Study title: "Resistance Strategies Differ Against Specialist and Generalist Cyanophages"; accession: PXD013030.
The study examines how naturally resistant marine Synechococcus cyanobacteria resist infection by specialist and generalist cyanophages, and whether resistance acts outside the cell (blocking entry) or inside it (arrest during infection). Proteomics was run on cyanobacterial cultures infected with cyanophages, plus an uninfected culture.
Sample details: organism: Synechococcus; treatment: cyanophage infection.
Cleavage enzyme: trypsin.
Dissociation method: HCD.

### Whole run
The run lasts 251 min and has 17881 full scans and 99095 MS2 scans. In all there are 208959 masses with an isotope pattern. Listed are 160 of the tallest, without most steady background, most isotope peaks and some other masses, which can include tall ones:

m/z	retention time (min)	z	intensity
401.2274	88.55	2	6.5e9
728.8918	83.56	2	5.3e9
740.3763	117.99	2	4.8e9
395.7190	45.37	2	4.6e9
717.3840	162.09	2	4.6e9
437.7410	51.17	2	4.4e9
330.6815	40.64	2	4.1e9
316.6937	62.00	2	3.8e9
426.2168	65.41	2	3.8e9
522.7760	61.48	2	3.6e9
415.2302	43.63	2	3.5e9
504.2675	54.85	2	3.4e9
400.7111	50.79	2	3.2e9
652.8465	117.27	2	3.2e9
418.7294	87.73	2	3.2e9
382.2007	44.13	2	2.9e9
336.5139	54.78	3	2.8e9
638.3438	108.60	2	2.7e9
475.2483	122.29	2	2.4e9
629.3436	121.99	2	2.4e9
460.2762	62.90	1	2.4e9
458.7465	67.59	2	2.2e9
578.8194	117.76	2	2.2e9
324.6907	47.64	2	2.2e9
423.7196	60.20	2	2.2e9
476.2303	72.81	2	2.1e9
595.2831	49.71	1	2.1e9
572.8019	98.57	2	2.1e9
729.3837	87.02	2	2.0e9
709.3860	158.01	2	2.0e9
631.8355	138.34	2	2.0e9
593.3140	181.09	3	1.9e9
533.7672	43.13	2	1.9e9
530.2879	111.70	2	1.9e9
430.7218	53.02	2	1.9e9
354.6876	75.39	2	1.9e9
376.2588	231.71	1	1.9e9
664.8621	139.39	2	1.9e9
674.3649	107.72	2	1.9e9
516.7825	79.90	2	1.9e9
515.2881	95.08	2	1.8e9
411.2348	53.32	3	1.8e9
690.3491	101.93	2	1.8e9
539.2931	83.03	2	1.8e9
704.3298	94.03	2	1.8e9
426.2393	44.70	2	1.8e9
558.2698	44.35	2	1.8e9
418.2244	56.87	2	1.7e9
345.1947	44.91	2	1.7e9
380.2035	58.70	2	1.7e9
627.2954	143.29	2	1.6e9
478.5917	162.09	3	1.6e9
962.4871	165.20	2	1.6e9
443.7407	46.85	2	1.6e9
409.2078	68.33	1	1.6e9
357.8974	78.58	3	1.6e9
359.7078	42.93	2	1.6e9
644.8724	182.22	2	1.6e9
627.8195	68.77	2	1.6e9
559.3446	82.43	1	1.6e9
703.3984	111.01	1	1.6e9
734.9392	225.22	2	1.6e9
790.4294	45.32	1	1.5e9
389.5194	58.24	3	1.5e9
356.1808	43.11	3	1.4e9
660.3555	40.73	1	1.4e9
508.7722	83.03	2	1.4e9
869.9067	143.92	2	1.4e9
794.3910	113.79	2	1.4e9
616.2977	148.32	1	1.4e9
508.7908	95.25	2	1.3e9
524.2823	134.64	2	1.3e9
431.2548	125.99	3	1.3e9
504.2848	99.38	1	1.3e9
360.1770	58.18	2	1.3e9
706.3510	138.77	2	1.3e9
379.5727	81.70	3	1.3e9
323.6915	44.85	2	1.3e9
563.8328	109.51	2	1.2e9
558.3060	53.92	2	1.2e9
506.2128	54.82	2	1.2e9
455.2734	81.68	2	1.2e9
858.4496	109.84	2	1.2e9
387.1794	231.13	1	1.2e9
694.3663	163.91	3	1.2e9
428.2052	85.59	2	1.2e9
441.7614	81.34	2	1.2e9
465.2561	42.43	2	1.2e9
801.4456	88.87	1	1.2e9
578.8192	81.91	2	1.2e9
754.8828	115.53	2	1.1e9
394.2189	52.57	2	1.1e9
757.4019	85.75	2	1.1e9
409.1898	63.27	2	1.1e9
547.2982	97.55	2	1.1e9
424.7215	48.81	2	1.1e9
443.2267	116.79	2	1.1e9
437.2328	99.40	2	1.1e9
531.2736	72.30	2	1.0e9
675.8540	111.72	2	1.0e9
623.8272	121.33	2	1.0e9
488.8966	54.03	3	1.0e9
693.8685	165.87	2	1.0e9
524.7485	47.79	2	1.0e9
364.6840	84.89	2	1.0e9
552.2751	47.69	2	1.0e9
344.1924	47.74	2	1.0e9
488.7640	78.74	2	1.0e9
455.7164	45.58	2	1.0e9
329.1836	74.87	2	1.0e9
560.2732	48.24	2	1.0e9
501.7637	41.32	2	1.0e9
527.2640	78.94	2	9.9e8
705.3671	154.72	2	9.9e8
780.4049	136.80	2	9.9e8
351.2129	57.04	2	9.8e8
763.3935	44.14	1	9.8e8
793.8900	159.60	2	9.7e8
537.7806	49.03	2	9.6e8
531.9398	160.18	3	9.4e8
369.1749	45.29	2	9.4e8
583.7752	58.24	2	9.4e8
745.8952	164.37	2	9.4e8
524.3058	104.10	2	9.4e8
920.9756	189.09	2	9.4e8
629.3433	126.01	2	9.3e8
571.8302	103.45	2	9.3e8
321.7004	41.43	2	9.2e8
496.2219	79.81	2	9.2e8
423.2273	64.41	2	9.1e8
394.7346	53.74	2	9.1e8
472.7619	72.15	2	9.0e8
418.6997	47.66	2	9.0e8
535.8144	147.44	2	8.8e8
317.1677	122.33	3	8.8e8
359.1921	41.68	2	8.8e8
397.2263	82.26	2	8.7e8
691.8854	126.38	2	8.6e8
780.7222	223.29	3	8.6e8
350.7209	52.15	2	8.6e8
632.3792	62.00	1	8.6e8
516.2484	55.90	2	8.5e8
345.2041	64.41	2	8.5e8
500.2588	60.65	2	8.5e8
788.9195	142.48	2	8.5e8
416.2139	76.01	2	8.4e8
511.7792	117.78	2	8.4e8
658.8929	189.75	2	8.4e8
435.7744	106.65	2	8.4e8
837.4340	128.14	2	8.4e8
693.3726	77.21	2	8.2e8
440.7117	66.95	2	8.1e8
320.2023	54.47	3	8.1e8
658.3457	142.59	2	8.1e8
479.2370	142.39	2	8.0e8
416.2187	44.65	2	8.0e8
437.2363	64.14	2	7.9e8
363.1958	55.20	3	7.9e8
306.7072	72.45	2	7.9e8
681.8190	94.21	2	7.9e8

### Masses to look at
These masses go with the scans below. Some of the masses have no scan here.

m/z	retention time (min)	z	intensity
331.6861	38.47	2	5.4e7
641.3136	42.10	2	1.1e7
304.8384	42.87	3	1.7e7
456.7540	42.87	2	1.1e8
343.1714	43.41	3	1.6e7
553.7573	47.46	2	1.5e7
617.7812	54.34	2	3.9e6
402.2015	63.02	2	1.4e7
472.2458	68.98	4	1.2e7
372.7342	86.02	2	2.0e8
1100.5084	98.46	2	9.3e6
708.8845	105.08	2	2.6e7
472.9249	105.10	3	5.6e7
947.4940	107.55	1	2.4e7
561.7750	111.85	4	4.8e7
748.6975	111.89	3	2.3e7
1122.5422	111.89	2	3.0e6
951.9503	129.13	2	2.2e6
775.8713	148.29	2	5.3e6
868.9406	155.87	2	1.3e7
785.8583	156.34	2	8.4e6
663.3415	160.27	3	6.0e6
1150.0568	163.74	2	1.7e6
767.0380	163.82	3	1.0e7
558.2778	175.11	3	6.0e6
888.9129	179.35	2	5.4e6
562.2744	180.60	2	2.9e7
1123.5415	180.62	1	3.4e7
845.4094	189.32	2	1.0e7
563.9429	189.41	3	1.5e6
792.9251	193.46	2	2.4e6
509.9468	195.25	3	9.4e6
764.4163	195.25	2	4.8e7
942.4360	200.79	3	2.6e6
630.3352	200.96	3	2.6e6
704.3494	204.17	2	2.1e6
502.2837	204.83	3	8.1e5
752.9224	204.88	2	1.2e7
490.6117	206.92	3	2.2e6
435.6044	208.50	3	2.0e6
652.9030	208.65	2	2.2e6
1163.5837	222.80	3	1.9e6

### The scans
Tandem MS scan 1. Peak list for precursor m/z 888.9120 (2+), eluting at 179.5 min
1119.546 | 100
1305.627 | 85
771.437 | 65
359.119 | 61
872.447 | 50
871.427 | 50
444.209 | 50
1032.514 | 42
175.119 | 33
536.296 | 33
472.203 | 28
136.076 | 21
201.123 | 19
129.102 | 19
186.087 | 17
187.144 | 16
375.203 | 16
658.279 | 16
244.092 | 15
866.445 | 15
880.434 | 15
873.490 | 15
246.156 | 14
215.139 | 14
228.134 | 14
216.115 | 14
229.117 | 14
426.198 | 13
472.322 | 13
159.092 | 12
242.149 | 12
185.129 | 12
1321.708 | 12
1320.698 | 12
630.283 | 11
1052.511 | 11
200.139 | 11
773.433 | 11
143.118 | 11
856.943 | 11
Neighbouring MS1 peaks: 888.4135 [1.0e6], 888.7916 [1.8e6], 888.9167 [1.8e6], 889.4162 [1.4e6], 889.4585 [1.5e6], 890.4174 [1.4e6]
Rank 1: AGDDIWSC[Carbamidomethyl]TPSDLIAR, probability 99%
Fragment assignments: 159.092 (imm. W), 175.119 (y1), 185.129 (internal IA), 201.123 (internal DI-CO), 229.117 (internal DI), 244.092 (b3), 246.156 (y2), 359.119 (b4), 444.209 (a5), 472.203 (b5), 472.322 (y4), 658.279 (b6), 771.437 (y7), 1032.514 (y9), 1119.546 (y10), 1305.627 (y11)

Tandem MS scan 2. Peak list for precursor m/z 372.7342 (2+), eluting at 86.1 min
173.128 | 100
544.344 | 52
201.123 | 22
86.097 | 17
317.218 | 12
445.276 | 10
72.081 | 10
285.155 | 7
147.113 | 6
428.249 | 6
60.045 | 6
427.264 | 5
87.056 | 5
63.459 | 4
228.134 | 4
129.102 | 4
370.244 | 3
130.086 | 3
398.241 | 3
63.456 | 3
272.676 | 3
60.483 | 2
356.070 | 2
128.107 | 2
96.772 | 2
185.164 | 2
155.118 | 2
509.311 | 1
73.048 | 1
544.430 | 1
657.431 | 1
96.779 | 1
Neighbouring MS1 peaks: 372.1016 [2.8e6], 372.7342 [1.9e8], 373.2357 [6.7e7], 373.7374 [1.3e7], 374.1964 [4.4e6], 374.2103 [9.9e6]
Rank 1: SLVQGLK, probability 99%
Fragment assignments: 60.045 (a1), 72.081 (imm. V), 86.097 (imm. L/I), 129.102 (y1-H2O), 130.086 (y1-NH3), 147.113 (y1), 173.128 (a2), 201.123 (b2), 228.134 (internal VQ), 272.676 (y5(2+)), 285.155 (internal VQG), 317.218 (y3), 398.241 (internal LVQG), 427.264 (y4-H2O), 428.249 (b4), 445.276 (y4), 544.344 (y5), 657.431 (y6)

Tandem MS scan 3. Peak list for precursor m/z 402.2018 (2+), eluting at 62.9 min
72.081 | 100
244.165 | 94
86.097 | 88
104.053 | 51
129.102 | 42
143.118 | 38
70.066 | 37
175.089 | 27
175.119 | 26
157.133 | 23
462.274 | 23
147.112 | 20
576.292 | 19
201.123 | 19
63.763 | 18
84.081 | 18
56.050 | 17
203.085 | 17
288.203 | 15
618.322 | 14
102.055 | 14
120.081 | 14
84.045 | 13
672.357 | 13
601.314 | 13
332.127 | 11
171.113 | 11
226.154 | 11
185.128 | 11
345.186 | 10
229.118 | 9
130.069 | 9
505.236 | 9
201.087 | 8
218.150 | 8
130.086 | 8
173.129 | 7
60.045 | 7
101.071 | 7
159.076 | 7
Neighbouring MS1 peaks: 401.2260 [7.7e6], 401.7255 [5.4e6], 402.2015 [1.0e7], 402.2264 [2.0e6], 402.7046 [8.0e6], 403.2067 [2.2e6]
Rank 1: MAEIDPK, probability 98%
Fragment assignments: 70.066 (imm. P), 84.045 (imm. E-H2O), 84.081 (imm. K-NH3), 86.097 (imm. L/I), 102.055 (imm. E), 104.053 (imm. M), 129.102 (y1-H2O), 130.086 (y1-NH3), 147.112 (y1), 175.089 (a2), 201.087 (internal AE), 201.123 (internal ID-CO), 203.085 (b2), 226.154 (y2-H2O), 229.118 (internal ID), 244.165 (y2), 332.127 (b3), 601.314 (y5), 672.357 (y6)

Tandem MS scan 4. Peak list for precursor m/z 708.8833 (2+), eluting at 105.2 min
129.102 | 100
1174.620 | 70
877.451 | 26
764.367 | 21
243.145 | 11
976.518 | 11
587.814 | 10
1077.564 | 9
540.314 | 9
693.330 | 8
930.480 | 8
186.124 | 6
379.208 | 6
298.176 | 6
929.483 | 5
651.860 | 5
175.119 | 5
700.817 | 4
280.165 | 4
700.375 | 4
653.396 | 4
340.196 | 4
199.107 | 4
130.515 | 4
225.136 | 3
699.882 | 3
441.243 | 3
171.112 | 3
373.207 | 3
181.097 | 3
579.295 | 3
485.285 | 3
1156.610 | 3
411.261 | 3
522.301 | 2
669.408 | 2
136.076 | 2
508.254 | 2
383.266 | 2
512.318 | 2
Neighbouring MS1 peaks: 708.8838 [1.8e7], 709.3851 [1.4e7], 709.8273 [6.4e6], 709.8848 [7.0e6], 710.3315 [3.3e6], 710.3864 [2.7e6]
Rank 1: GGKPTVIANAEGFR, probability 99%
Fragment assignments: 171.112 (internal PT-CO), 175.119 (y1), 181.097 (internal PT-H2O), 186.124 (internal GK), 199.107 (internal PT), 225.136 (b3-H2O), 243.145 (b3), 280.165 (internal PTV-H2O), 298.176 (internal PTV), 340.196 (b4), 379.208 (y3), 411.261 (internal PTVI), 441.243 (b5), 508.254 (y4), 512.318 (a6), 522.301 (b6-H2O), 540.314 (b6), 587.814 (y11(2+)), 651.860 (y12(2+)), 653.396 (b7), 693.330 (y6), 699.882 (parent-H2O(2+)), 700.375 (parent-NH3(2+)), 764.367 (y7), 877.451 (y8), 976.518 (y9), 1077.564 (y10), 1156.610 (y11-H2O), 1174.620 (y11)

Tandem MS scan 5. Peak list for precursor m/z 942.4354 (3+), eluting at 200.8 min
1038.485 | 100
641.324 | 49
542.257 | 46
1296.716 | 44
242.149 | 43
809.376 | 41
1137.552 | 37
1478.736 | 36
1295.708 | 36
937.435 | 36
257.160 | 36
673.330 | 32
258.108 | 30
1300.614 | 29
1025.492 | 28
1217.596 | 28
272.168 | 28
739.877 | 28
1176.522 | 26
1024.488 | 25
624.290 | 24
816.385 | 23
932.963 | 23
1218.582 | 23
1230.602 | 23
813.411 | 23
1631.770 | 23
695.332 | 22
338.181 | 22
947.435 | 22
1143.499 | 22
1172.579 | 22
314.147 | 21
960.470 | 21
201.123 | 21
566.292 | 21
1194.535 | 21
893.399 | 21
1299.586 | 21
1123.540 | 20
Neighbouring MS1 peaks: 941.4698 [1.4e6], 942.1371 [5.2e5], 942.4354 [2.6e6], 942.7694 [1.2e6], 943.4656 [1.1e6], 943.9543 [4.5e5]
Rank 1: TAANSFDASVETPFSYVTQNEVEYR, probability 90%
Fragment assignments: 338.181 (y2), 566.292 (y4), 695.332 (y5), 809.376 (y6), 816.385 (y13(2+)), 937.435 (y7), 1024.488 (y17(2+)), 1038.485 (y8), 1137.552 (y9), 1176.522 (b12-H2O), 1194.535 (b12), 1300.614 (y10), 1631.770 (y13)

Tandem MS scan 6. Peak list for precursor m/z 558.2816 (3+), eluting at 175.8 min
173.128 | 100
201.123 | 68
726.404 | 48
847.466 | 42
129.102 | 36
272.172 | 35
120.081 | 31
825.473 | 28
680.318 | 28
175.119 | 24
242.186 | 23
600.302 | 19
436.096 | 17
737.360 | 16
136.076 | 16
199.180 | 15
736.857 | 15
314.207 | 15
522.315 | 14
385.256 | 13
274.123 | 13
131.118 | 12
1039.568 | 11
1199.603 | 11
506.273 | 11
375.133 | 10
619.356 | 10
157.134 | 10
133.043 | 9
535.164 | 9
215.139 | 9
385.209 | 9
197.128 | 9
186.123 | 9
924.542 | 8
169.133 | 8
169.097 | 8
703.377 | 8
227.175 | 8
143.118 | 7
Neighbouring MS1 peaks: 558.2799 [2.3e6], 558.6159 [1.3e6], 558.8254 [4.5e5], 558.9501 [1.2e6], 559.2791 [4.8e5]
Rank 1: SLLC[Carbamidomethyl]C[Carbamidomethyl]DVVGFHIPR, probability 99%
Fragment assignments: 120.081 (imm. F), 133.043 (imm. C(cam)), 173.128 (a2), 175.119 (y1), 199.180 (internal LL-CO), 201.123 (b2), 227.175 (internal LL), 272.172 (y2), 274.123 (internal LC[Carbamidomethyl]), 314.207 (b3), 375.133 (internal C[Carbamidomethyl]DV), 385.256 (y3), 436.096 (internal C[Carbamidomethyl]C[Carbamidomethyl]D), 522.315 (y4), 535.164 (internal C[Carbamidomethyl]C[Carbamidomethyl]DV), 600.302 (y10(2+)), 680.318 (y11(2+)), 726.404 (y6), 736.857 (y12(2+)), 737.360 (y12(2+) 13C), 825.473 (y7), 924.542 (y8), 1039.568 (y9), 1199.603 (y10)

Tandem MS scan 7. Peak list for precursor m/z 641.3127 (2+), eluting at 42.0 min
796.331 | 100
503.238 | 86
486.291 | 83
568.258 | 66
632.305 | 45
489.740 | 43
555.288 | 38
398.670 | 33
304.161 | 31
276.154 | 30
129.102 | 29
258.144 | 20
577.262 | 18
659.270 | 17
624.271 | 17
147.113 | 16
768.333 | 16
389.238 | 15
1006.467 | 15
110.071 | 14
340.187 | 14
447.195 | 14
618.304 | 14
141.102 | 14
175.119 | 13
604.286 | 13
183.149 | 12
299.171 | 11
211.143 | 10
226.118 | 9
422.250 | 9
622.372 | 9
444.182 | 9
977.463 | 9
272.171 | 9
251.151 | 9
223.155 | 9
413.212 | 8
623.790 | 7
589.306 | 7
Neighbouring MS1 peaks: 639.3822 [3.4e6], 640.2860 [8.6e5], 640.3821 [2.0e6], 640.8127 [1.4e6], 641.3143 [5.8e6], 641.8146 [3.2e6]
Rank 1: D[Carbamidomethyl]RDSQHPIEK, probability 45% / [Carbamidomethyl]-DRDSQHPIEK, probability 40%
Localization is not certain.
Fragment assignments for the leading candidate: 110.071 (imm. H), 129.102 (y1-H2O), 147.113 (y1), 183.149 (internal PI-CO), 211.143 (internal PI), 258.144 (y2-H2O), 276.154 (y2), 340.187 (internal PIE), 389.238 (y3), 398.670 (b6(2+)), 444.182 (b3), 447.195 (b7(2+)), 486.291 (y4), 555.288 (y9(2+)), 568.258 (b9(2+)), 632.305 (parent-H2O(2+)), 659.270 (b5), 768.333 (a6), 796.331 (b6), 1006.467 (b8)

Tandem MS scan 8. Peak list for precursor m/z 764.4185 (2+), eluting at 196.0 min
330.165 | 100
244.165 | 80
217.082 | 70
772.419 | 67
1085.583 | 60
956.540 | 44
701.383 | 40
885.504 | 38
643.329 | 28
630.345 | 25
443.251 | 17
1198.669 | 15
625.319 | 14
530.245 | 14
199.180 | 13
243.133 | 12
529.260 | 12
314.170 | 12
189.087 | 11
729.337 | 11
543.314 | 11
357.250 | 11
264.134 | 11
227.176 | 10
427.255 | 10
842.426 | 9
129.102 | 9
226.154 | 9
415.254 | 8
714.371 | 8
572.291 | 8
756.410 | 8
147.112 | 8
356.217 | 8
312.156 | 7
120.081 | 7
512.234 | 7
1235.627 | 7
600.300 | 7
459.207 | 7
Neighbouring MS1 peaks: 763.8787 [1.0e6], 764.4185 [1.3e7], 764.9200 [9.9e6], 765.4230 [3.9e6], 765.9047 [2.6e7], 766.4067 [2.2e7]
Rank 1: SELIEAIAASADIPK, probability 99%
Fragment assignments: 129.102 (y1-H2O), 147.112 (y1), 189.087 (a2), 199.180 (internal LI-CO), 217.082 (b2), 226.154 (y2-H2O), 227.176 (internal LI), 243.133 (internal EL), 244.165 (y2), 312.156 (b3-H2O), 314.170 (internal IEA), 330.165 (b3), 356.217 (internal ELI), 357.250 (y3), 415.254 (a4), 427.255 (internal LIEA), 443.251 (b4), 543.314 (y5), 572.291 (b5), 625.319 (b6-H2O), 630.345 (y6), 643.329 (b6), 701.383 (y7), 756.410 (b7), 772.419 (y8), 885.504 (y9), 956.540 (y10), 1085.583 (y11), 1198.669 (y12)

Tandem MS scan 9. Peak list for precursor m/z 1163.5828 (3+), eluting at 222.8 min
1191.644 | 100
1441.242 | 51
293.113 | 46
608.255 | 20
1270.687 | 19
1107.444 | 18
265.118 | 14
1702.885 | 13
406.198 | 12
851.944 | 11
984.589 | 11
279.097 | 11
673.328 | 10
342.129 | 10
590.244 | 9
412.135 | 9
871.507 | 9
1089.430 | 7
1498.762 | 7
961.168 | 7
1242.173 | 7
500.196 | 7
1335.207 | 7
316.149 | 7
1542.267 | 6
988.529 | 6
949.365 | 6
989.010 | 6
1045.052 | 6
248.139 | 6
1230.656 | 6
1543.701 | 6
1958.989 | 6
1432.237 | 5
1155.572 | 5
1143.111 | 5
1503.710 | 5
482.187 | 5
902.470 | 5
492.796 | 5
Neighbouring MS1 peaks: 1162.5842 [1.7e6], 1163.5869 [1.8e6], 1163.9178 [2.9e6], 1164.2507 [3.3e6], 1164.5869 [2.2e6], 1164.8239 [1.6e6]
Rank 1: YELSDPDEGTPPVLATTPIFDMDLPQRLETK, probability 90%
Fragment assignments: 265.118 (a2), 293.113 (b2), 316.149 (internal LSD), 342.129 (internal PDE), 406.198 (b3), 492.796 (y8(2+)), 500.196 (internal PDEGT), 590.244 (b5-H2O), 608.255 (b5), 851.944 (y14(2+)), 871.507 (y7), 902.470 (y15(2+)), 949.365 (b8), 984.589 (y8), 988.529 (y17(2+)), 1045.052 (y18(2+)), 1089.430 (b10-H2O), 1107.444 (b10), 1143.111 (y20(2+)), 1191.644 (y21(2+)), 1230.656 (y10), 1242.173 (y22(2+)), 1270.687 (y23(2+)), 1335.207 (y24(2+)), 1432.237 (y26-H2O(2+)), 1441.242 (y26(2+)), 1498.762 (y27(2+)), 1542.267 (y28(2+)), 1702.885 (y14), 1958.989 (y17-NH3)

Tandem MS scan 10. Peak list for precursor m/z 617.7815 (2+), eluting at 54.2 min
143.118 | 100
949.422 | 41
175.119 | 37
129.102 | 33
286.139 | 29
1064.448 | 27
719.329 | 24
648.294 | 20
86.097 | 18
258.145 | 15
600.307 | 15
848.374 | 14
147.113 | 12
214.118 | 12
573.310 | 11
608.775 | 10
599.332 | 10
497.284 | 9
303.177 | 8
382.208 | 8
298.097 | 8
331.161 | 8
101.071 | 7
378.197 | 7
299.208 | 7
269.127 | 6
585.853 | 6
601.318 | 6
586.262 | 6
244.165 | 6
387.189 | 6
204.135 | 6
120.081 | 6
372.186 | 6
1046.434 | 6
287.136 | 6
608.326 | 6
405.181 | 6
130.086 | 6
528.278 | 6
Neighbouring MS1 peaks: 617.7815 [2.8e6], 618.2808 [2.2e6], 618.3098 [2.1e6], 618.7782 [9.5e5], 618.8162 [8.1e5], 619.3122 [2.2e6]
Rank 1: [Carbamidomethyl]-LDTEASEEQR, probability 80%
Fragment assignments: 86.097 (imm. L/I), 101.071 (imm. Q), 143.118 (a1), 175.119 (y1), 258.145 (a2), 286.139 (b2), 303.177 (y2), 387.189 (b3), 608.775 (parent-H2O(2+)), 648.294 (y5), 719.329 (y6), 848.374 (y7), 949.422 (y8), 1046.434 (y9-H2O), 1064.448 (y9)

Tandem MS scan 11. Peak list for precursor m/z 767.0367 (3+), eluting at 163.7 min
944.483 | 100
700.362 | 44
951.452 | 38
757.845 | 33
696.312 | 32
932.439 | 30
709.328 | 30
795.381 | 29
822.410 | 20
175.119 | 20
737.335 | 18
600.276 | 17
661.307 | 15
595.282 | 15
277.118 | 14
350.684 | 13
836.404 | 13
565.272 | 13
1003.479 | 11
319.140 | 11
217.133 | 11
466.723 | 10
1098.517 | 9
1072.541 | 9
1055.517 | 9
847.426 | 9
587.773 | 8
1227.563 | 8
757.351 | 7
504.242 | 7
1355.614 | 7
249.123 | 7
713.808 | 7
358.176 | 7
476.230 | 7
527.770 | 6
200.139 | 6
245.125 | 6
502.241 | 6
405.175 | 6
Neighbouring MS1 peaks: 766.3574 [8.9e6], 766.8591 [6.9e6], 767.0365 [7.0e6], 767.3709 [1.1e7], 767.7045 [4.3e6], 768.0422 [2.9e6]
Rank 1: AHSEAVNIEFEQPFPVEEAR, probability 99%
Fragment assignments: 175.119 (y1), 249.123 (internal EF-CO), 277.118 (internal EF), 350.684 (y6(2+)), 358.176 (y3-NH3), 405.175 (internal FEQ), 476.230 (b9(2+)), 504.242 (y4), 527.770 (y9-H2O(2+)), 595.282 (b6), 700.362 (y6), 709.328 (b7), 822.410 (b8), 847.426 (y7), 944.483 (y8), 951.452 (b9), 1055.517 (y9-NH3), 1072.541 (y9), 1098.517 (b10), 1227.563 (b11), 1355.614 (b12)

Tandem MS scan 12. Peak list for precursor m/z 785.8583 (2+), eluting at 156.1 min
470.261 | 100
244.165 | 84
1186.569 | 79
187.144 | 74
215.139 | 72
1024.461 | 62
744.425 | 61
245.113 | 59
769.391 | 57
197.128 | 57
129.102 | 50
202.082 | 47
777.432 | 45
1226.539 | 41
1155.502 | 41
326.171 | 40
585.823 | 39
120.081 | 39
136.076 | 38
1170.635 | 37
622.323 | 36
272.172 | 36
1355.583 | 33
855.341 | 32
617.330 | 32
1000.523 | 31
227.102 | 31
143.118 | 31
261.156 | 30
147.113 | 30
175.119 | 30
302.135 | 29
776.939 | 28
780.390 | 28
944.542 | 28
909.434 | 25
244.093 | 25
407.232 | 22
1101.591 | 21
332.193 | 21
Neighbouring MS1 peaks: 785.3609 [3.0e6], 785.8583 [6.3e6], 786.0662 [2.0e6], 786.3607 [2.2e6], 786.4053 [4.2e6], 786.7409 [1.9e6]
Rank 1: SNEDQDIFSQLM[Oxidation]K, probability 90%
Fragment assignments: 120.081 (imm. F), 129.102 (y1-H2O), 147.113 (y1), 202.082 (b2), 407.232 (y3), 622.323 (y5), 769.391 (y6)

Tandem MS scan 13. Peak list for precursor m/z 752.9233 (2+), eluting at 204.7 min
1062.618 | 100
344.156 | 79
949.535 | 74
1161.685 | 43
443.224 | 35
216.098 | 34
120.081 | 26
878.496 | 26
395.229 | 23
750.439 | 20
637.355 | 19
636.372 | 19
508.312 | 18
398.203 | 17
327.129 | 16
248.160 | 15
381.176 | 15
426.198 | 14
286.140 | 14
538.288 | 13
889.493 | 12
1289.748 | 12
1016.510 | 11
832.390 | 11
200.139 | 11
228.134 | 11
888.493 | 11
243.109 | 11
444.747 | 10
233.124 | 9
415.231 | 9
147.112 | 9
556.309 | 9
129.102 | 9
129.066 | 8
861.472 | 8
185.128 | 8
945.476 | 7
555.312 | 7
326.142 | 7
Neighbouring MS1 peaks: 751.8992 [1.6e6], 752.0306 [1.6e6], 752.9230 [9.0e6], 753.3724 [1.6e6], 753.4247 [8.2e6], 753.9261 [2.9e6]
Rank 1: TNQVLAQIELFTK, probability 99%
Fragment assignments: 120.081 (imm. F), 129.102 (y1-H2O), 147.112 (y1), 185.128 (internal LA), 200.139 (internal QV-CO), 216.098 (b2), 228.134 (internal QV), 243.109 (internal NQ), 248.160 (y2), 326.142 (b3-H2O), 327.129 (b3-NH3), 344.156 (b3), 395.229 (y3), 415.231 (a4), 426.198 (b4-NH3), 443.224 (b4), 508.312 (y4), 556.309 (b5), 636.372 (y11-H2O(2+)), 637.355 (y5), 750.439 (y6), 861.472 (y7-NH3), 878.496 (y7), 949.535 (y8), 1062.618 (y9), 1161.685 (y10), 1289.748 (y11)

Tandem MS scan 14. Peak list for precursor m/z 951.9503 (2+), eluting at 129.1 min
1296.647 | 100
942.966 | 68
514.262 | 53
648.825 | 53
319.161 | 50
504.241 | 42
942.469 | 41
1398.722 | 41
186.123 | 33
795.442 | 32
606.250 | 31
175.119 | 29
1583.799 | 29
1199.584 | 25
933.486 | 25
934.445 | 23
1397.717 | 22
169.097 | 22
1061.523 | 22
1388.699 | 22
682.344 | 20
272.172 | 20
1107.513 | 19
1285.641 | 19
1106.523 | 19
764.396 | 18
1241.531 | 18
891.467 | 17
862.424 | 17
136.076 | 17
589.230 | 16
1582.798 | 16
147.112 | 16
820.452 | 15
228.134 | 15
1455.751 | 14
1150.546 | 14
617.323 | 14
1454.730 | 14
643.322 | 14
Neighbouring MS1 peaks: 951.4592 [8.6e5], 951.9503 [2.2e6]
Rank 1: AEEQAEALAQSTSPLSDR, probability 60% / M[Oxidation]SRQASKTSGGGSQGFSGR via the M+1 peak, probability 15%
Another sequence also explains some of the peaks.
Fragment assignments for the leading candidate: 175.119 (y1), 862.424 (y8), 942.966 (parent-H2O(2+)), 1061.523 (y10)

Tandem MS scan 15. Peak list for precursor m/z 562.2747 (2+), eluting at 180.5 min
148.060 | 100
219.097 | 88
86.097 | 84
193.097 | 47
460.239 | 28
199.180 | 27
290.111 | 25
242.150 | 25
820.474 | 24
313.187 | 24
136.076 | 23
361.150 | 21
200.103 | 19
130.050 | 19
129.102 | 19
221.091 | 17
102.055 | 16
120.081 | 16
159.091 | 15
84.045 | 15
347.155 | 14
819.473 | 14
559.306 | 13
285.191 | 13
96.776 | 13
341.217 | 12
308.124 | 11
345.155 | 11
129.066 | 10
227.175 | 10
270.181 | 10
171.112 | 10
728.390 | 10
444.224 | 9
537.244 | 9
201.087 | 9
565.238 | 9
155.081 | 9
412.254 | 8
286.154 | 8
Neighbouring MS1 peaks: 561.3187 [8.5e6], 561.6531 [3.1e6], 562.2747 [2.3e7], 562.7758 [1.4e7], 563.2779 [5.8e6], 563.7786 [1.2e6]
Rank 1: GYSAWVLGAAE, probability 99%
Fragment assignments: 84.045 (imm. E-H2O), 86.097 (imm. L/I), 102.055 (imm. E), 129.066 (internal GA), 130.050 (y1-H2O), 136.076 (imm. Y), 148.060 (y1), 159.091 (imm. W), 171.112 (internal LG), 193.097 (a2), 200.103 (internal GAA), 201.087 (y2-H2O), 219.097 (y2), 221.091 (b2), 242.150 (internal LGA), 270.181 (internal VLG), 286.154 (internal WV), 290.111 (b3-H2O), 308.124 (b3), 313.187 (internal LGAA), 341.217 (internal VLGA), 345.155 (internal SAW), 347.155 (y4), 361.150 (b4-H2O), 444.224 (internal SAWV), 460.239 (y5), 537.244 (a5), 559.306 (y6), 565.238 (b5)

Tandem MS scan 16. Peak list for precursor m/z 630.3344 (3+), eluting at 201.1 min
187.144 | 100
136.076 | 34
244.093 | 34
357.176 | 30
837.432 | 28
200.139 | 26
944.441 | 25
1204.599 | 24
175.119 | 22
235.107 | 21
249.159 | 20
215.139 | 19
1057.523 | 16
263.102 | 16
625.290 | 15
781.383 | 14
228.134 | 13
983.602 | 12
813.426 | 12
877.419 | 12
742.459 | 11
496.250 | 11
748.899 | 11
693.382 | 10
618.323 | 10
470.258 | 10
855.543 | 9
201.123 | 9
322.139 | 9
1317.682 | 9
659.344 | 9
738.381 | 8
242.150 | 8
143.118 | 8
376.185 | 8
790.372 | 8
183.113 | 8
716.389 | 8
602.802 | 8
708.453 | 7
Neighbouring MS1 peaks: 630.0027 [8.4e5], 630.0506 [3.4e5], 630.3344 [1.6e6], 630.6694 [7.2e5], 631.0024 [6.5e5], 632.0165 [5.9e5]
Rank 1: TLDQLLFLYYNKNDK via the M+1 peak, probability 90%
Fragment assignments: 136.076 (imm. Y), 187.144 (a2), 215.139 (b2), 242.150 (internal QL), 244.093 (internal DQ), 357.176 (internal LDQ), 376.185 (y3), 470.258 (internal LDQL), 602.802 (y9(2+)), 618.323 (y5), 659.344 (y10(2+)), 781.383 (y6), 837.432 (y13(2+)), 944.441 (y7), 1057.523 (y8), 1204.599 (y9), 1317.682 (y10)

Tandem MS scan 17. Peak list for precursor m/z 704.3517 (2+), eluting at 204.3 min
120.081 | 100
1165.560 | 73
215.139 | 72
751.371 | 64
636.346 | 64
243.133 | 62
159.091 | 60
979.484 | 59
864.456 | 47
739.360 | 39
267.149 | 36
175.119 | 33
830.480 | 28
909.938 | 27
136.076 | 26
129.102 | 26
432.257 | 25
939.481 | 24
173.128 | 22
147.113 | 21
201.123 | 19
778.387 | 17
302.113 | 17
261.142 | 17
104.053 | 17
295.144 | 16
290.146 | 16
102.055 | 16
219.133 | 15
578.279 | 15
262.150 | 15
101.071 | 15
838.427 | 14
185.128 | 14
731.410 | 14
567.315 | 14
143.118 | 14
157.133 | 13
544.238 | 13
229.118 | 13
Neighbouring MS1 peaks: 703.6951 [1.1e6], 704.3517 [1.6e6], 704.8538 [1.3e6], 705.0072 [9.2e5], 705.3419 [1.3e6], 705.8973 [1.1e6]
Rank 1: IEWDLDGFGLSR, probability 99%
Fragment assignments: 102.055 (imm. E), 120.081 (imm. F), 159.091 (imm. W), 173.128 (internal LS-CO), 175.119 (y1), 201.123 (internal LS), 215.139 (a2), 229.118 (internal DL), 243.133 (b2), 262.150 (y2), 302.113 (internal WD), 432.257 (y4), 544.238 (b4), 636.346 (y6), 751.371 (y7), 864.456 (y8), 979.484 (y9), 1165.560 (y10)

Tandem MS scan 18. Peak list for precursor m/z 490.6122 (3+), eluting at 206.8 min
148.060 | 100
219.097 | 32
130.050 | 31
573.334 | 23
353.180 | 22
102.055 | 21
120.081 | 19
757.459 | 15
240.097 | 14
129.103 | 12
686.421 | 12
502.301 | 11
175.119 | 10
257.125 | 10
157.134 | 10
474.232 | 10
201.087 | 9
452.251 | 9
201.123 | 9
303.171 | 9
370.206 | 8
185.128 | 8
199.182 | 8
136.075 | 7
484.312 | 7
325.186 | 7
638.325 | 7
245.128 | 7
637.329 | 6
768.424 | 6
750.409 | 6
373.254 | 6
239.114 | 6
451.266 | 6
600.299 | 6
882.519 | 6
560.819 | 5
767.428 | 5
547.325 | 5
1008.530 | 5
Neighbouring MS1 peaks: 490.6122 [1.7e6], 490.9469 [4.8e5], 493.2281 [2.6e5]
Rank 1: QQIVGELKELLAE, probability 90%
Fragment assignments: 102.055 (imm. E), 130.050 (y1-H2O), 148.060 (y1), 157.134 (internal LA-CO), 185.128 (internal LA), 201.087 (y2-H2O), 219.097 (y2), 239.114 (b2-H2O), 240.097 (b2-NH3), 257.125 (b2), 353.180 (b3-NH3), 370.206 (b3), 451.266 (b4-H2O), 452.251 (b4-NH3), 484.312 (internal LKEL), 560.819 (b10-H2O(2+)), 637.329 (b6-H2O), 750.409 (b7-H2O), 768.424 (b7), 1008.530 (b9-NH3)

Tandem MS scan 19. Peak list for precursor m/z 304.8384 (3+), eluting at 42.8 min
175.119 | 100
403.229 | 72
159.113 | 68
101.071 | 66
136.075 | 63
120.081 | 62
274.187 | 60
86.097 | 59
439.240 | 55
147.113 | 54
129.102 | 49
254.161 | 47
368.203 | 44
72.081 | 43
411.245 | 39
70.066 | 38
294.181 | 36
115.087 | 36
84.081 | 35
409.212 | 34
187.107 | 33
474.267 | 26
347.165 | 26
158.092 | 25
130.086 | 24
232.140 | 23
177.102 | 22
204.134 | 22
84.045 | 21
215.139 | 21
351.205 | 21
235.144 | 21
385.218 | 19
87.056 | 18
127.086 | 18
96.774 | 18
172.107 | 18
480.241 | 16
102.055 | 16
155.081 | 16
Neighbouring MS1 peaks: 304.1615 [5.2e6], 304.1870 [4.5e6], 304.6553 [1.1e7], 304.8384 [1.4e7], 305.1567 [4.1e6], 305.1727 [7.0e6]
Rank 1: RPNAAEVR, probability 99%
Fragment assignments: 70.066 (imm. P), 72.081 (imm. V), 84.045 (imm. E-H2O), 87.056 (imm. N), 102.055 (imm. E), 158.092 (y1-NH3), 175.119 (y1), 254.161 (b2), 274.187 (y2), 368.203 (b3), 385.218 (y3-H2O), 403.229 (y3), 411.245 (a4), 439.240 (b4), 474.267 (y4)

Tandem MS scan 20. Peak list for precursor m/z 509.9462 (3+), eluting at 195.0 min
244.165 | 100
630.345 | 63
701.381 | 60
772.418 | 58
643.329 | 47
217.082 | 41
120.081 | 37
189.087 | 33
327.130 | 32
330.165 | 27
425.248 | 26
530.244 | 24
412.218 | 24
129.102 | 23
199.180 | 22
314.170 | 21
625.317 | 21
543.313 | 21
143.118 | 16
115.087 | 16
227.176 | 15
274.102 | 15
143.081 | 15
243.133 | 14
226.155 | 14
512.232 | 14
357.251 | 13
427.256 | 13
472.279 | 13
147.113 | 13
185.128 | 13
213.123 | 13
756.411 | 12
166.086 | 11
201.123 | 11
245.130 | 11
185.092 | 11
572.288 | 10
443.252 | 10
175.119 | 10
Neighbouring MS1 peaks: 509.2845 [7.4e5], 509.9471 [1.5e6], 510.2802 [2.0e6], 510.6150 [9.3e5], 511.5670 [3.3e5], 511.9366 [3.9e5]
Same neutral mass as scan 8, at another charge. Recurring here: scan 8's b7, y1, y2, y3, y5, y6, y7 and y8.
Rank 1: SELIEAIAASADIPK, probability 99%
Fragment assignments: 115.087 (internal AA-CO), 129.102 (y1-H2O), 143.081 (internal AA), 147.113 (y1), 185.128 (internal AI), 189.087 (a2), 199.180 (internal LI-CO), 217.082 (b2), 226.155 (y2-H2O), 227.176 (internal LI), 243.133 (internal EL), 244.165 (y2), 274.102 (internal SAD), 314.170 (internal IEA), 330.165 (b3), 357.251 (y3), 427.256 (internal LIEA), 443.252 (b4), 472.279 (y4), 543.313 (y5), 572.288 (b5), 625.317 (b6-H2O), 630.345 (y6), 643.329 (b6), 701.381 (y7), 756.411 (b7), 772.418 (y8)

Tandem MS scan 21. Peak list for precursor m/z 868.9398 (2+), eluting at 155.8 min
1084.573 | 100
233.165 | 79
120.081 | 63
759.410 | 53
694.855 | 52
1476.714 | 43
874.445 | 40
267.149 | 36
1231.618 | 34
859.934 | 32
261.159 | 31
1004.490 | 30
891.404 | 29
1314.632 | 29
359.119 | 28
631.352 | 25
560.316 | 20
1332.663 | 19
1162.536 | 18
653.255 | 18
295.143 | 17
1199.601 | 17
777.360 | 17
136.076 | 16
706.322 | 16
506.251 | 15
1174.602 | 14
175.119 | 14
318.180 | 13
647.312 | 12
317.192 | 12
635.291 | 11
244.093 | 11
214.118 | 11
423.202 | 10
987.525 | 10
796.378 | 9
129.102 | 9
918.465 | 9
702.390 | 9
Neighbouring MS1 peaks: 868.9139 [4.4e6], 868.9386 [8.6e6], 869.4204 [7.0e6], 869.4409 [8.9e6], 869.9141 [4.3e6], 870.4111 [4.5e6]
Rank 1: FIGSTGGLLNAAETEEK, probability 99%
Fragment assignments: 120.081 (imm. F), 129.102 (y1-H2O), 233.165 (a2), 261.159 (b2), 318.180 (b3), 506.251 (y4), 635.291 (y5), 706.322 (y6), 777.360 (y7), 859.934 (parent-H2O(2+)), 891.404 (y8), 1004.490 (y9), 1084.573 (b12-H2O), 1174.602 (y11), 1231.618 (b13), 1314.632 (y13-H2O), 1332.663 (b14), 1476.714 (y15)

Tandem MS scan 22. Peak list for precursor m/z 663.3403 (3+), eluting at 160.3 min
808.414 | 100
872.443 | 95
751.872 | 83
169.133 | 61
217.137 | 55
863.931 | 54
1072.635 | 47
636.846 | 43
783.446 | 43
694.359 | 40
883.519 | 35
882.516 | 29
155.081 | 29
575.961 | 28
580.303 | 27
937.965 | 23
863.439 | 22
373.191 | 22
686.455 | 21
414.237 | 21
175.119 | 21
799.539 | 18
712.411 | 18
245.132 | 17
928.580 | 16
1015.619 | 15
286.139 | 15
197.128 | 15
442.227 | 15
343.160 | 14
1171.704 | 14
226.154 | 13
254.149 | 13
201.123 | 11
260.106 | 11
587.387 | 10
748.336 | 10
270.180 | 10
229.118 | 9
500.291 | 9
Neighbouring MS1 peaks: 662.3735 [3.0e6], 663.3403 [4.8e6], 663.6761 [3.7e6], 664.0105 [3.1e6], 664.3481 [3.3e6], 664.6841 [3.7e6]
Rank 1: LMQLDDLC[Carbamidomethyl]TATLGRPQR, probability 99%
Fragment assignments: 175.119 (y1), 201.123 (internal LD-CO), 217.137 (a2), 229.118 (internal LD), 245.132 (b2), 260.106 (internal MQ), 373.191 (b3), 500.291 (y9(2+)), 580.303 (y10(2+)), 636.846 (y11(2+)), 694.359 (y12(2+)), 751.872 (y13(2+)), 808.414 (y14(2+)), 863.439 (y15-H2O(2+)), 863.931 (y15-NH3(2+)), 872.443 (y15(2+)), 937.965 (y16(2+))

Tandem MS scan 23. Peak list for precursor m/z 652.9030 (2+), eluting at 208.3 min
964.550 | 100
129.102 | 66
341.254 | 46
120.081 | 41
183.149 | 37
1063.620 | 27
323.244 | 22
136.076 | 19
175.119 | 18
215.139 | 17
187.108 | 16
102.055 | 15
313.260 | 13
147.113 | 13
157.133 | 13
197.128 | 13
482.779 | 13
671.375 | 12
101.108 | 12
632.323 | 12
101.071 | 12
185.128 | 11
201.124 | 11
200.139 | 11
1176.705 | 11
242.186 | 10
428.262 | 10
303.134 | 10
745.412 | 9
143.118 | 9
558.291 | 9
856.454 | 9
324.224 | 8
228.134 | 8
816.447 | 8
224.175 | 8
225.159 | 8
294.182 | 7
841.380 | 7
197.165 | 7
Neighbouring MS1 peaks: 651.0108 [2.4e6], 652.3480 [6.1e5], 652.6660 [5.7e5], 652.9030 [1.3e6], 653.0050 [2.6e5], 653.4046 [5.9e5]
Rank 1: KLVPALFELFK, probability 99%
Fragment assignments: 101.108 (a1), 102.055 (imm. E), 120.081 (imm. F), 129.102 (y1-H2O), 147.113 (y1), 157.133 (internal AL-CO), 185.128 (internal AL), 197.128 (internal VP), 224.175 (b2-H2O), 225.159 (b2-NH3), 242.186 (b2), 294.182 (y2), 313.260 (a3), 323.244 (b3-H2O), 341.254 (b3), 482.779 (y8(2+)), 558.291 (internal PALFE), 671.375 (internal PALFEL), 964.550 (y8), 1063.620 (y9), 1176.705 (y10)

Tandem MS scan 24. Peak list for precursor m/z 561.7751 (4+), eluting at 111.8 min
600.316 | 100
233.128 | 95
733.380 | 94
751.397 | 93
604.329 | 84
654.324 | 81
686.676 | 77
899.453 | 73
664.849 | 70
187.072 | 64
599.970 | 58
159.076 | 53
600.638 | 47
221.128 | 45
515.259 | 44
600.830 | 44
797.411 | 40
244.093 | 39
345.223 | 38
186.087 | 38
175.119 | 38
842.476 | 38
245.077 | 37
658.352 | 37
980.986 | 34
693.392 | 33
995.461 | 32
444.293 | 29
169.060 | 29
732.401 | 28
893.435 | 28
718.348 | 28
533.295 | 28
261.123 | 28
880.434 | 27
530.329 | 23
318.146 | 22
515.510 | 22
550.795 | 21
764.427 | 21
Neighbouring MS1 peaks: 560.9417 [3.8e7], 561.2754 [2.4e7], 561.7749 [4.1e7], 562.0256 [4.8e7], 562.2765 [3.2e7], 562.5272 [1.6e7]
Rank 1: ADPYGFQHEVRPDNSSVVAR, probability 99%
Fragment assignments: 159.076 (a2), 169.060 (b2-H2O), 175.119 (y1), 187.072 (b2), 233.128 (internal PY-CO), 261.123 (internal PY), 318.146 (internal PYG), 345.223 (y3), 444.293 (y4), 515.259 (y18(4+)), 515.510 (y18(4+) 13C), 550.795 (y10(2+)), 599.970 (y16(3+)), 654.324 (y17(3+)), 664.849 (y12(2+)), 686.676 (y18(3+)), 732.401 (y7), 733.380 (y13(2+)), 797.411 (y14(2+)), 899.453 (y16(2+)), 980.986 (y17(2+))

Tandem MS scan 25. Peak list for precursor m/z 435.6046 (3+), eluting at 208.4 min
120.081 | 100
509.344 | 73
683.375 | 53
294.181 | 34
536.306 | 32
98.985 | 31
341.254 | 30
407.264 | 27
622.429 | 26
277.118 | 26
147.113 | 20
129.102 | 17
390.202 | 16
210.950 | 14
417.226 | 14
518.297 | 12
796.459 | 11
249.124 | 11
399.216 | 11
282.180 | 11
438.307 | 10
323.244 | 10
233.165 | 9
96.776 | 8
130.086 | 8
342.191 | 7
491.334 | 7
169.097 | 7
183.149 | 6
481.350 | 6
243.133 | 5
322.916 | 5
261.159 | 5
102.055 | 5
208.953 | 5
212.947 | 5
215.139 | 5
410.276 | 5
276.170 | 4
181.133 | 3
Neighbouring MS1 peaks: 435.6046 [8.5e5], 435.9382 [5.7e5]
Same neutral mass as scan 23, at another charge and at about the same time. The peaks in common include that scan's b3, y1 and y2.
Rank 1: KLVPALFELFK, probability 99%
Fragment assignments: 102.055 (imm. E), 120.081 (imm. F), 129.102 (y1-H2O), 130.086 (y1-NH3), 147.113 (y1), 169.097 (internal PA), 215.139 (internal EL-CO), 233.165 (internal LF-CO), 243.133 (internal EL), 249.124 (internal FE-CO), 261.159 (internal LF), 276.170 (y2-H2O), 277.118 (internal FE), 282.180 (internal PAL), 294.181 (y2), 323.244 (b3-H2O), 341.254 (b3), 342.191 (y5(2+)), 390.202 (internal LFE), 407.264 (y3), 438.307 (b4), 481.350 (a5), 491.334 (b5-H2O), 509.344 (b5), 518.297 (y4-H2O), 536.306 (y4), 622.429 (b6), 683.375 (y5), 796.459 (y6)

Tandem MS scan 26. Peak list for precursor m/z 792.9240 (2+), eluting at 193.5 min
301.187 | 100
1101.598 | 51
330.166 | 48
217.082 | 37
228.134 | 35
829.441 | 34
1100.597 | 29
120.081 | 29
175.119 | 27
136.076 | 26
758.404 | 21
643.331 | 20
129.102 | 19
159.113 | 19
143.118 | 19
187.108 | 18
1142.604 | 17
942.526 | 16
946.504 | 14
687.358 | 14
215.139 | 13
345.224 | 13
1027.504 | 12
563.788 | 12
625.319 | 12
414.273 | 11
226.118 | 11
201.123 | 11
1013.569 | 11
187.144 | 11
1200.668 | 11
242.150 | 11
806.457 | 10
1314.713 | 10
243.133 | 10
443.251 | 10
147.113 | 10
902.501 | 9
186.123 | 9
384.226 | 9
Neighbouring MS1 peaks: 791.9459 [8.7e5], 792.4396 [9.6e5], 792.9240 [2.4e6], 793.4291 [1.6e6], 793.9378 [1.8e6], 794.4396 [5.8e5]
Rank 1: no confident match

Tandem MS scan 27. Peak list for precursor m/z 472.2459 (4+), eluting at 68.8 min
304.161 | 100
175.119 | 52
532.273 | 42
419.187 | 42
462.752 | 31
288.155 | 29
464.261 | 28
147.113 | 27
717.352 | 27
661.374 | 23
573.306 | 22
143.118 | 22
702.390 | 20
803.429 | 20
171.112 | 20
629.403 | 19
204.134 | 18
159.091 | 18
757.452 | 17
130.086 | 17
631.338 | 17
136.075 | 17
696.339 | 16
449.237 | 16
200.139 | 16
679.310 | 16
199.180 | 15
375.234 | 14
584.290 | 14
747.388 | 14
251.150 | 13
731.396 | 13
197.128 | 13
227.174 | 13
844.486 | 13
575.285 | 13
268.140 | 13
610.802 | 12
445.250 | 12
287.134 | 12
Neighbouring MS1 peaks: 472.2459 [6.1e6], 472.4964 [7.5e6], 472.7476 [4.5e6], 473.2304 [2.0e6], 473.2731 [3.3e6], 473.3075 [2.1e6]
Rank 1: QRPQADIHHTAVIDER, probability 99%
Fragment assignments: 143.118 (internal AV-CO), 171.112 (internal AV), 175.119 (y1), 251.150 (internal IH), 268.140 (b2-NH3), 287.134 (y2-NH3), 304.161 (y2), 419.187 (y3), 532.273 (y4), 584.290 (b10-NH3(2+)), 631.338 (y5), 679.310 (b6-NH3), 696.339 (b6), 803.429 (y7)

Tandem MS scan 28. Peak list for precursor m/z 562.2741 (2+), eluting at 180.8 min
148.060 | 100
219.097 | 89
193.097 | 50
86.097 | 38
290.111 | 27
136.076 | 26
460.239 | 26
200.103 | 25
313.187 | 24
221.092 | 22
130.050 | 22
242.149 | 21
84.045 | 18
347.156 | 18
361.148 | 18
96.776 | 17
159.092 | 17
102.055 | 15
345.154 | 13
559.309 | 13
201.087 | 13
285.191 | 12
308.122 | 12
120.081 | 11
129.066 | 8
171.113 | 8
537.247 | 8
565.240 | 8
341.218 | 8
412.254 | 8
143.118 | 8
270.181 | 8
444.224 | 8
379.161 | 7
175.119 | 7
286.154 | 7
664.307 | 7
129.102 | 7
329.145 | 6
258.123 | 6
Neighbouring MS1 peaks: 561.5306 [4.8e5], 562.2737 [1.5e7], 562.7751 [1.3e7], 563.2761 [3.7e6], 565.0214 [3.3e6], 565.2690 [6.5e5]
Same precursor as scan 15 and at about the same time. Shared peaks include that scan's b2, b3, b5, y1, y2, y4, y5 and y6.
Rank 1: GYSAWVLGAAE, probability 99%
Fragment assignments: 84.045 (imm. E-H2O), 86.097 (imm. L/I), 102.055 (imm. E), 129.066 (internal GA), 130.050 (y1-H2O), 136.076 (imm. Y), 143.118 (internal LG-CO), 148.060 (y1), 159.092 (imm. W), 171.113 (internal LG), 193.097 (a2), 200.103 (internal GAA), 201.087 (y2-H2O), 219.097 (y2), 221.092 (b2), 242.149 (internal LGA), 258.123 (internal AW), 270.181 (internal VLG), 286.154 (internal WV), 290.111 (b3-H2O), 308.122 (b3), 313.187 (internal LGAA), 329.145 (y4-H2O), 341.218 (internal VLGA), 345.154 (internal SAW), 347.156 (y4), 361.148 (b4-H2O), 379.161 (b4), 444.224 (internal SAWV), 460.239 (y5), 537.247 (a5), 559.309 (y6), 565.240 (b5), 664.307 (b6)

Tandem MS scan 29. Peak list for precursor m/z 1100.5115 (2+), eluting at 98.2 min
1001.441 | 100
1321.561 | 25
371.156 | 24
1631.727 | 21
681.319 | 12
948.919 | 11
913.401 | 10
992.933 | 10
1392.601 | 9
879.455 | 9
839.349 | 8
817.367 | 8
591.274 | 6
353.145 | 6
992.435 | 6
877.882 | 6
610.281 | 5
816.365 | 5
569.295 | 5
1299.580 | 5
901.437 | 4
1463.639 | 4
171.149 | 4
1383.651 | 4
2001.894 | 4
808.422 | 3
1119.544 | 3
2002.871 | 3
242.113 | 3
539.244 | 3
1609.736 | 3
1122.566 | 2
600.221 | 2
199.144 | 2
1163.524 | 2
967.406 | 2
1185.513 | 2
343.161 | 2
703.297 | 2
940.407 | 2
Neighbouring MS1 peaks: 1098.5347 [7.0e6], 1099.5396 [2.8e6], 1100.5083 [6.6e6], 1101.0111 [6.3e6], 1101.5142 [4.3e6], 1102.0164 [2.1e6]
Rank 1: VVPGSEPAAAPQEQPAANSEAAS + a sodium ion in place of a proton (+21.982 Da) (site open), probability 40%
Fragment assignments: 171.149 (a2), 199.144 (b2), 242.113 (internal PGS), 371.156 (internal PGSE), 539.244 (internal PGSEPA), 569.295 (b6), 600.221 (y6), 808.422 (b9), 839.349 (y9), 879.455 (b10), 967.406 (y10), 1321.561 (y13), 1392.601 (y14), 1463.639 (y15), 1631.727 (y17), 2001.894 (y21)

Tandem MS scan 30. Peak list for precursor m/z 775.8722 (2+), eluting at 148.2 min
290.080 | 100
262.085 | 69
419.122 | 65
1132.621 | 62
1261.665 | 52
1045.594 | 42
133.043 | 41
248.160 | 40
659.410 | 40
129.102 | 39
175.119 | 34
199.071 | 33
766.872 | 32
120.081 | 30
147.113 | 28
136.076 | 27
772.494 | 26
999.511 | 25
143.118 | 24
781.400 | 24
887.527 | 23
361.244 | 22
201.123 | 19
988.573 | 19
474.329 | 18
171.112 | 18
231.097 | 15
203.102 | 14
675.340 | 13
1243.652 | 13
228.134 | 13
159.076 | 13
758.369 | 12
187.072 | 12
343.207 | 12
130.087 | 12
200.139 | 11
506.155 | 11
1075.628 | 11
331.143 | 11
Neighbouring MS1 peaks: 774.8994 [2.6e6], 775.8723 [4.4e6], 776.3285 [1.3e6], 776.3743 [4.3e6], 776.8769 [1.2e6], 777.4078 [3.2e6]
Rank 1: C[Carbamidomethyl]EESGTDLGQLLTK, probability 99%
Fragment assignments: 129.102 (y1-H2O), 130.087 (y1-NH3), 133.043 (a1), 143.118 (internal LG-CO), 147.113 (y1), 159.076 (internal GT), 171.112 (internal LG), 248.160 (y2), 262.085 (a2), 290.080 (b2), 361.244 (y3), 419.122 (b3), 474.329 (y4), 506.155 (b4), 659.410 (y6), 766.872 (parent-H2O(2+)), 772.494 (y7), 887.527 (y8), 988.573 (y9), 1045.594 (y10), 1132.621 (y11), 1243.652 (y12-H2O), 1261.665 (y12)

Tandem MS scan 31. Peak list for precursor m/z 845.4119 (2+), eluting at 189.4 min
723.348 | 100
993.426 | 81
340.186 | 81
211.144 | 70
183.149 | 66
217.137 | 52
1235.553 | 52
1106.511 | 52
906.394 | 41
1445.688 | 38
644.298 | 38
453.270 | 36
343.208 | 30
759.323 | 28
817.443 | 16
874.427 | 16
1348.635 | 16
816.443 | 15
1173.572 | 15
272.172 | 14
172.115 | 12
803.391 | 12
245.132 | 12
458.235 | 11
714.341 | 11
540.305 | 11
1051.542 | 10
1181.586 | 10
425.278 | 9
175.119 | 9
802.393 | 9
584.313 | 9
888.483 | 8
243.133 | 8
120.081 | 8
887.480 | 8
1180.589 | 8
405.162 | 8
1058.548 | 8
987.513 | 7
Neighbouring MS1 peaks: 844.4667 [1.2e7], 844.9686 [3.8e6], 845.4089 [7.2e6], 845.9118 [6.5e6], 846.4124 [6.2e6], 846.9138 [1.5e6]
Rank 1: MIPLELSFDGEDAPR, probability 99%
Fragment assignments: 120.081 (imm. F), 175.119 (y1), 183.149 (internal IP-CO), 211.144 (internal IP), 217.137 (a2), 243.133 (internal LE), 245.132 (b2), 272.172 (y2), 340.186 (internal PLE), 343.208 (y3), 453.270 (internal IPLE), 458.235 (y4), 540.305 (internal PLELS), 584.313 (b5), 644.298 (y6), 714.341 (y13-H2O(2+)), 723.348 (y13(2+)), 759.323 (y7), 906.394 (y8), 993.426 (y9), 1106.511 (y10), 1235.553 (y11), 1348.635 (y12), 1445.688 (y13)

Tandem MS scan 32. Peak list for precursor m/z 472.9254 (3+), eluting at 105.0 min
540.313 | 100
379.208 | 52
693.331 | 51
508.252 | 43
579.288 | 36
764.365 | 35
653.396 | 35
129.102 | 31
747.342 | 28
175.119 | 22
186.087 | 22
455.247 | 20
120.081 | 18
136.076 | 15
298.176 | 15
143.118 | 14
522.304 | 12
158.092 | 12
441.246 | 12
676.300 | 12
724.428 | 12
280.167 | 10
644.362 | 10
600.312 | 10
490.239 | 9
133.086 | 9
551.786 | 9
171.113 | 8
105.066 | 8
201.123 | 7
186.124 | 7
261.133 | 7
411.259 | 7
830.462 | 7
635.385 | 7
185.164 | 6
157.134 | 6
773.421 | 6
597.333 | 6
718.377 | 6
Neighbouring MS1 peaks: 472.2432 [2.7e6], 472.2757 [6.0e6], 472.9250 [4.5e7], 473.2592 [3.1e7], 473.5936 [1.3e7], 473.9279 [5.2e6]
The same neutral mass as scan 4, at another charge and at about the same time. Recurring here: scan 4's b5, b6, b7, y1, y3, y4, y6 and y7.
Rank 1: GGKPTVIANAEGFR, probability 99%
Fragment assignments: 120.081 (imm. F), 158.092 (y1-NH3), 175.119 (y1), 186.087 (internal AN), 186.124 (internal GK), 201.123 (internal TV), 280.167 (internal PTV-H2O), 298.176 (internal PTV), 379.208 (y3), 411.259 (internal PTVI), 441.246 (b5), 490.239 (y4-H2O), 508.252 (y4), 522.304 (b6-H2O), 540.313 (b6), 579.288 (y5), 635.385 (b7-H2O), 653.396 (b7), 676.300 (y6-NH3), 693.331 (y6), 724.428 (b8), 747.342 (y7-NH3), 764.365 (y7)

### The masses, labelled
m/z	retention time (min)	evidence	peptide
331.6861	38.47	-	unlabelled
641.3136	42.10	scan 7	D[Carbamidomethyl]RDSQHPIEK (site uncertain)
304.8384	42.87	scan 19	RPNAAEVR
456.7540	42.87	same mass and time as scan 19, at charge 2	RPNAAEVR
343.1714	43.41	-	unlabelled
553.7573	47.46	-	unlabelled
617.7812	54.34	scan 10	[Carbamidomethyl]-LDTEASEEQR (uncertain)
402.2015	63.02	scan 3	MAEIDPK
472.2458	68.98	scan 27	QRPQADIHHTAVIDER
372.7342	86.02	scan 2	SLVQGLK
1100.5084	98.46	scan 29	VVPGSEPAAAPQEQPAANSEAAS plus a sodium ion in place of a proton (+21.982 Da), site not determined (only a guess)
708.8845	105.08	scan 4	GGKPTVIANAEGFR
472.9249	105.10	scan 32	GGKPTVIANAEGFR
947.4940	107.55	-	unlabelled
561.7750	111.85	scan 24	ADPYGFQHEVRPDNSSVVAR
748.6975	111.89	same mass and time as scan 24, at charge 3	ADPYGFQHEVRPDNSSVVAR
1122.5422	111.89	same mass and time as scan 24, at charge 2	ADPYGFQHEVRPDNSSVVAR
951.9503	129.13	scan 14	AEEQAEALAQSTSPLSDR (uncertain)
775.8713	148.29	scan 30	C[Carbamidomethyl]EESGTDLGQLLTK
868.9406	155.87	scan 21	FIGSTGGLLNAAETEEK
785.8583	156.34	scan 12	SNEDQDIFSQLM[Oxidation]K
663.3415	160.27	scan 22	LMQLDDLC[Carbamidomethyl]TATLGRPQR
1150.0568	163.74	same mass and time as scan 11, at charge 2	AHSEAVNIEFEQPFPVEEAR
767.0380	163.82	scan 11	AHSEAVNIEFEQPFPVEEAR
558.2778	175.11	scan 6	SLLC[Carbamidomethyl]C[Carbamidomethyl]DVVGFHIPR
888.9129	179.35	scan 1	AGDDIWSC[Carbamidomethyl]TPSDLIAR
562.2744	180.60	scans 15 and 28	GYSAWVLGAAE
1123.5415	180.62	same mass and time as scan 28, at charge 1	GYSAWVLGAAE
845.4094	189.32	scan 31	MIPLELSFDGEDAPR
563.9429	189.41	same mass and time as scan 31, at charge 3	MIPLELSFDGEDAPR
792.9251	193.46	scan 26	unlabelled
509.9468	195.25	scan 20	SELIEAIAASADIPK
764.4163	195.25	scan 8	SELIEAIAASADIPK
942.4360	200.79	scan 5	TAANSFDASVETPFSYVTQNEVEYR
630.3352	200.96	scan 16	TLDQLLFLYYNKNDK via the M+1 peak
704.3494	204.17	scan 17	IEWDLDGFGLSR
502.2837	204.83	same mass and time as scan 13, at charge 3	TNQVLAQIELFTK
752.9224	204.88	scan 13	TNQVLAQIELFTK
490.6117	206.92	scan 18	QQIVGELKELLAE
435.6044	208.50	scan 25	KLVPALFELFK
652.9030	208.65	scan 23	KLVPALFELFK
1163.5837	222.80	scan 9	YELSDPDEGTPPVLATTPIFDMDLPQRLETK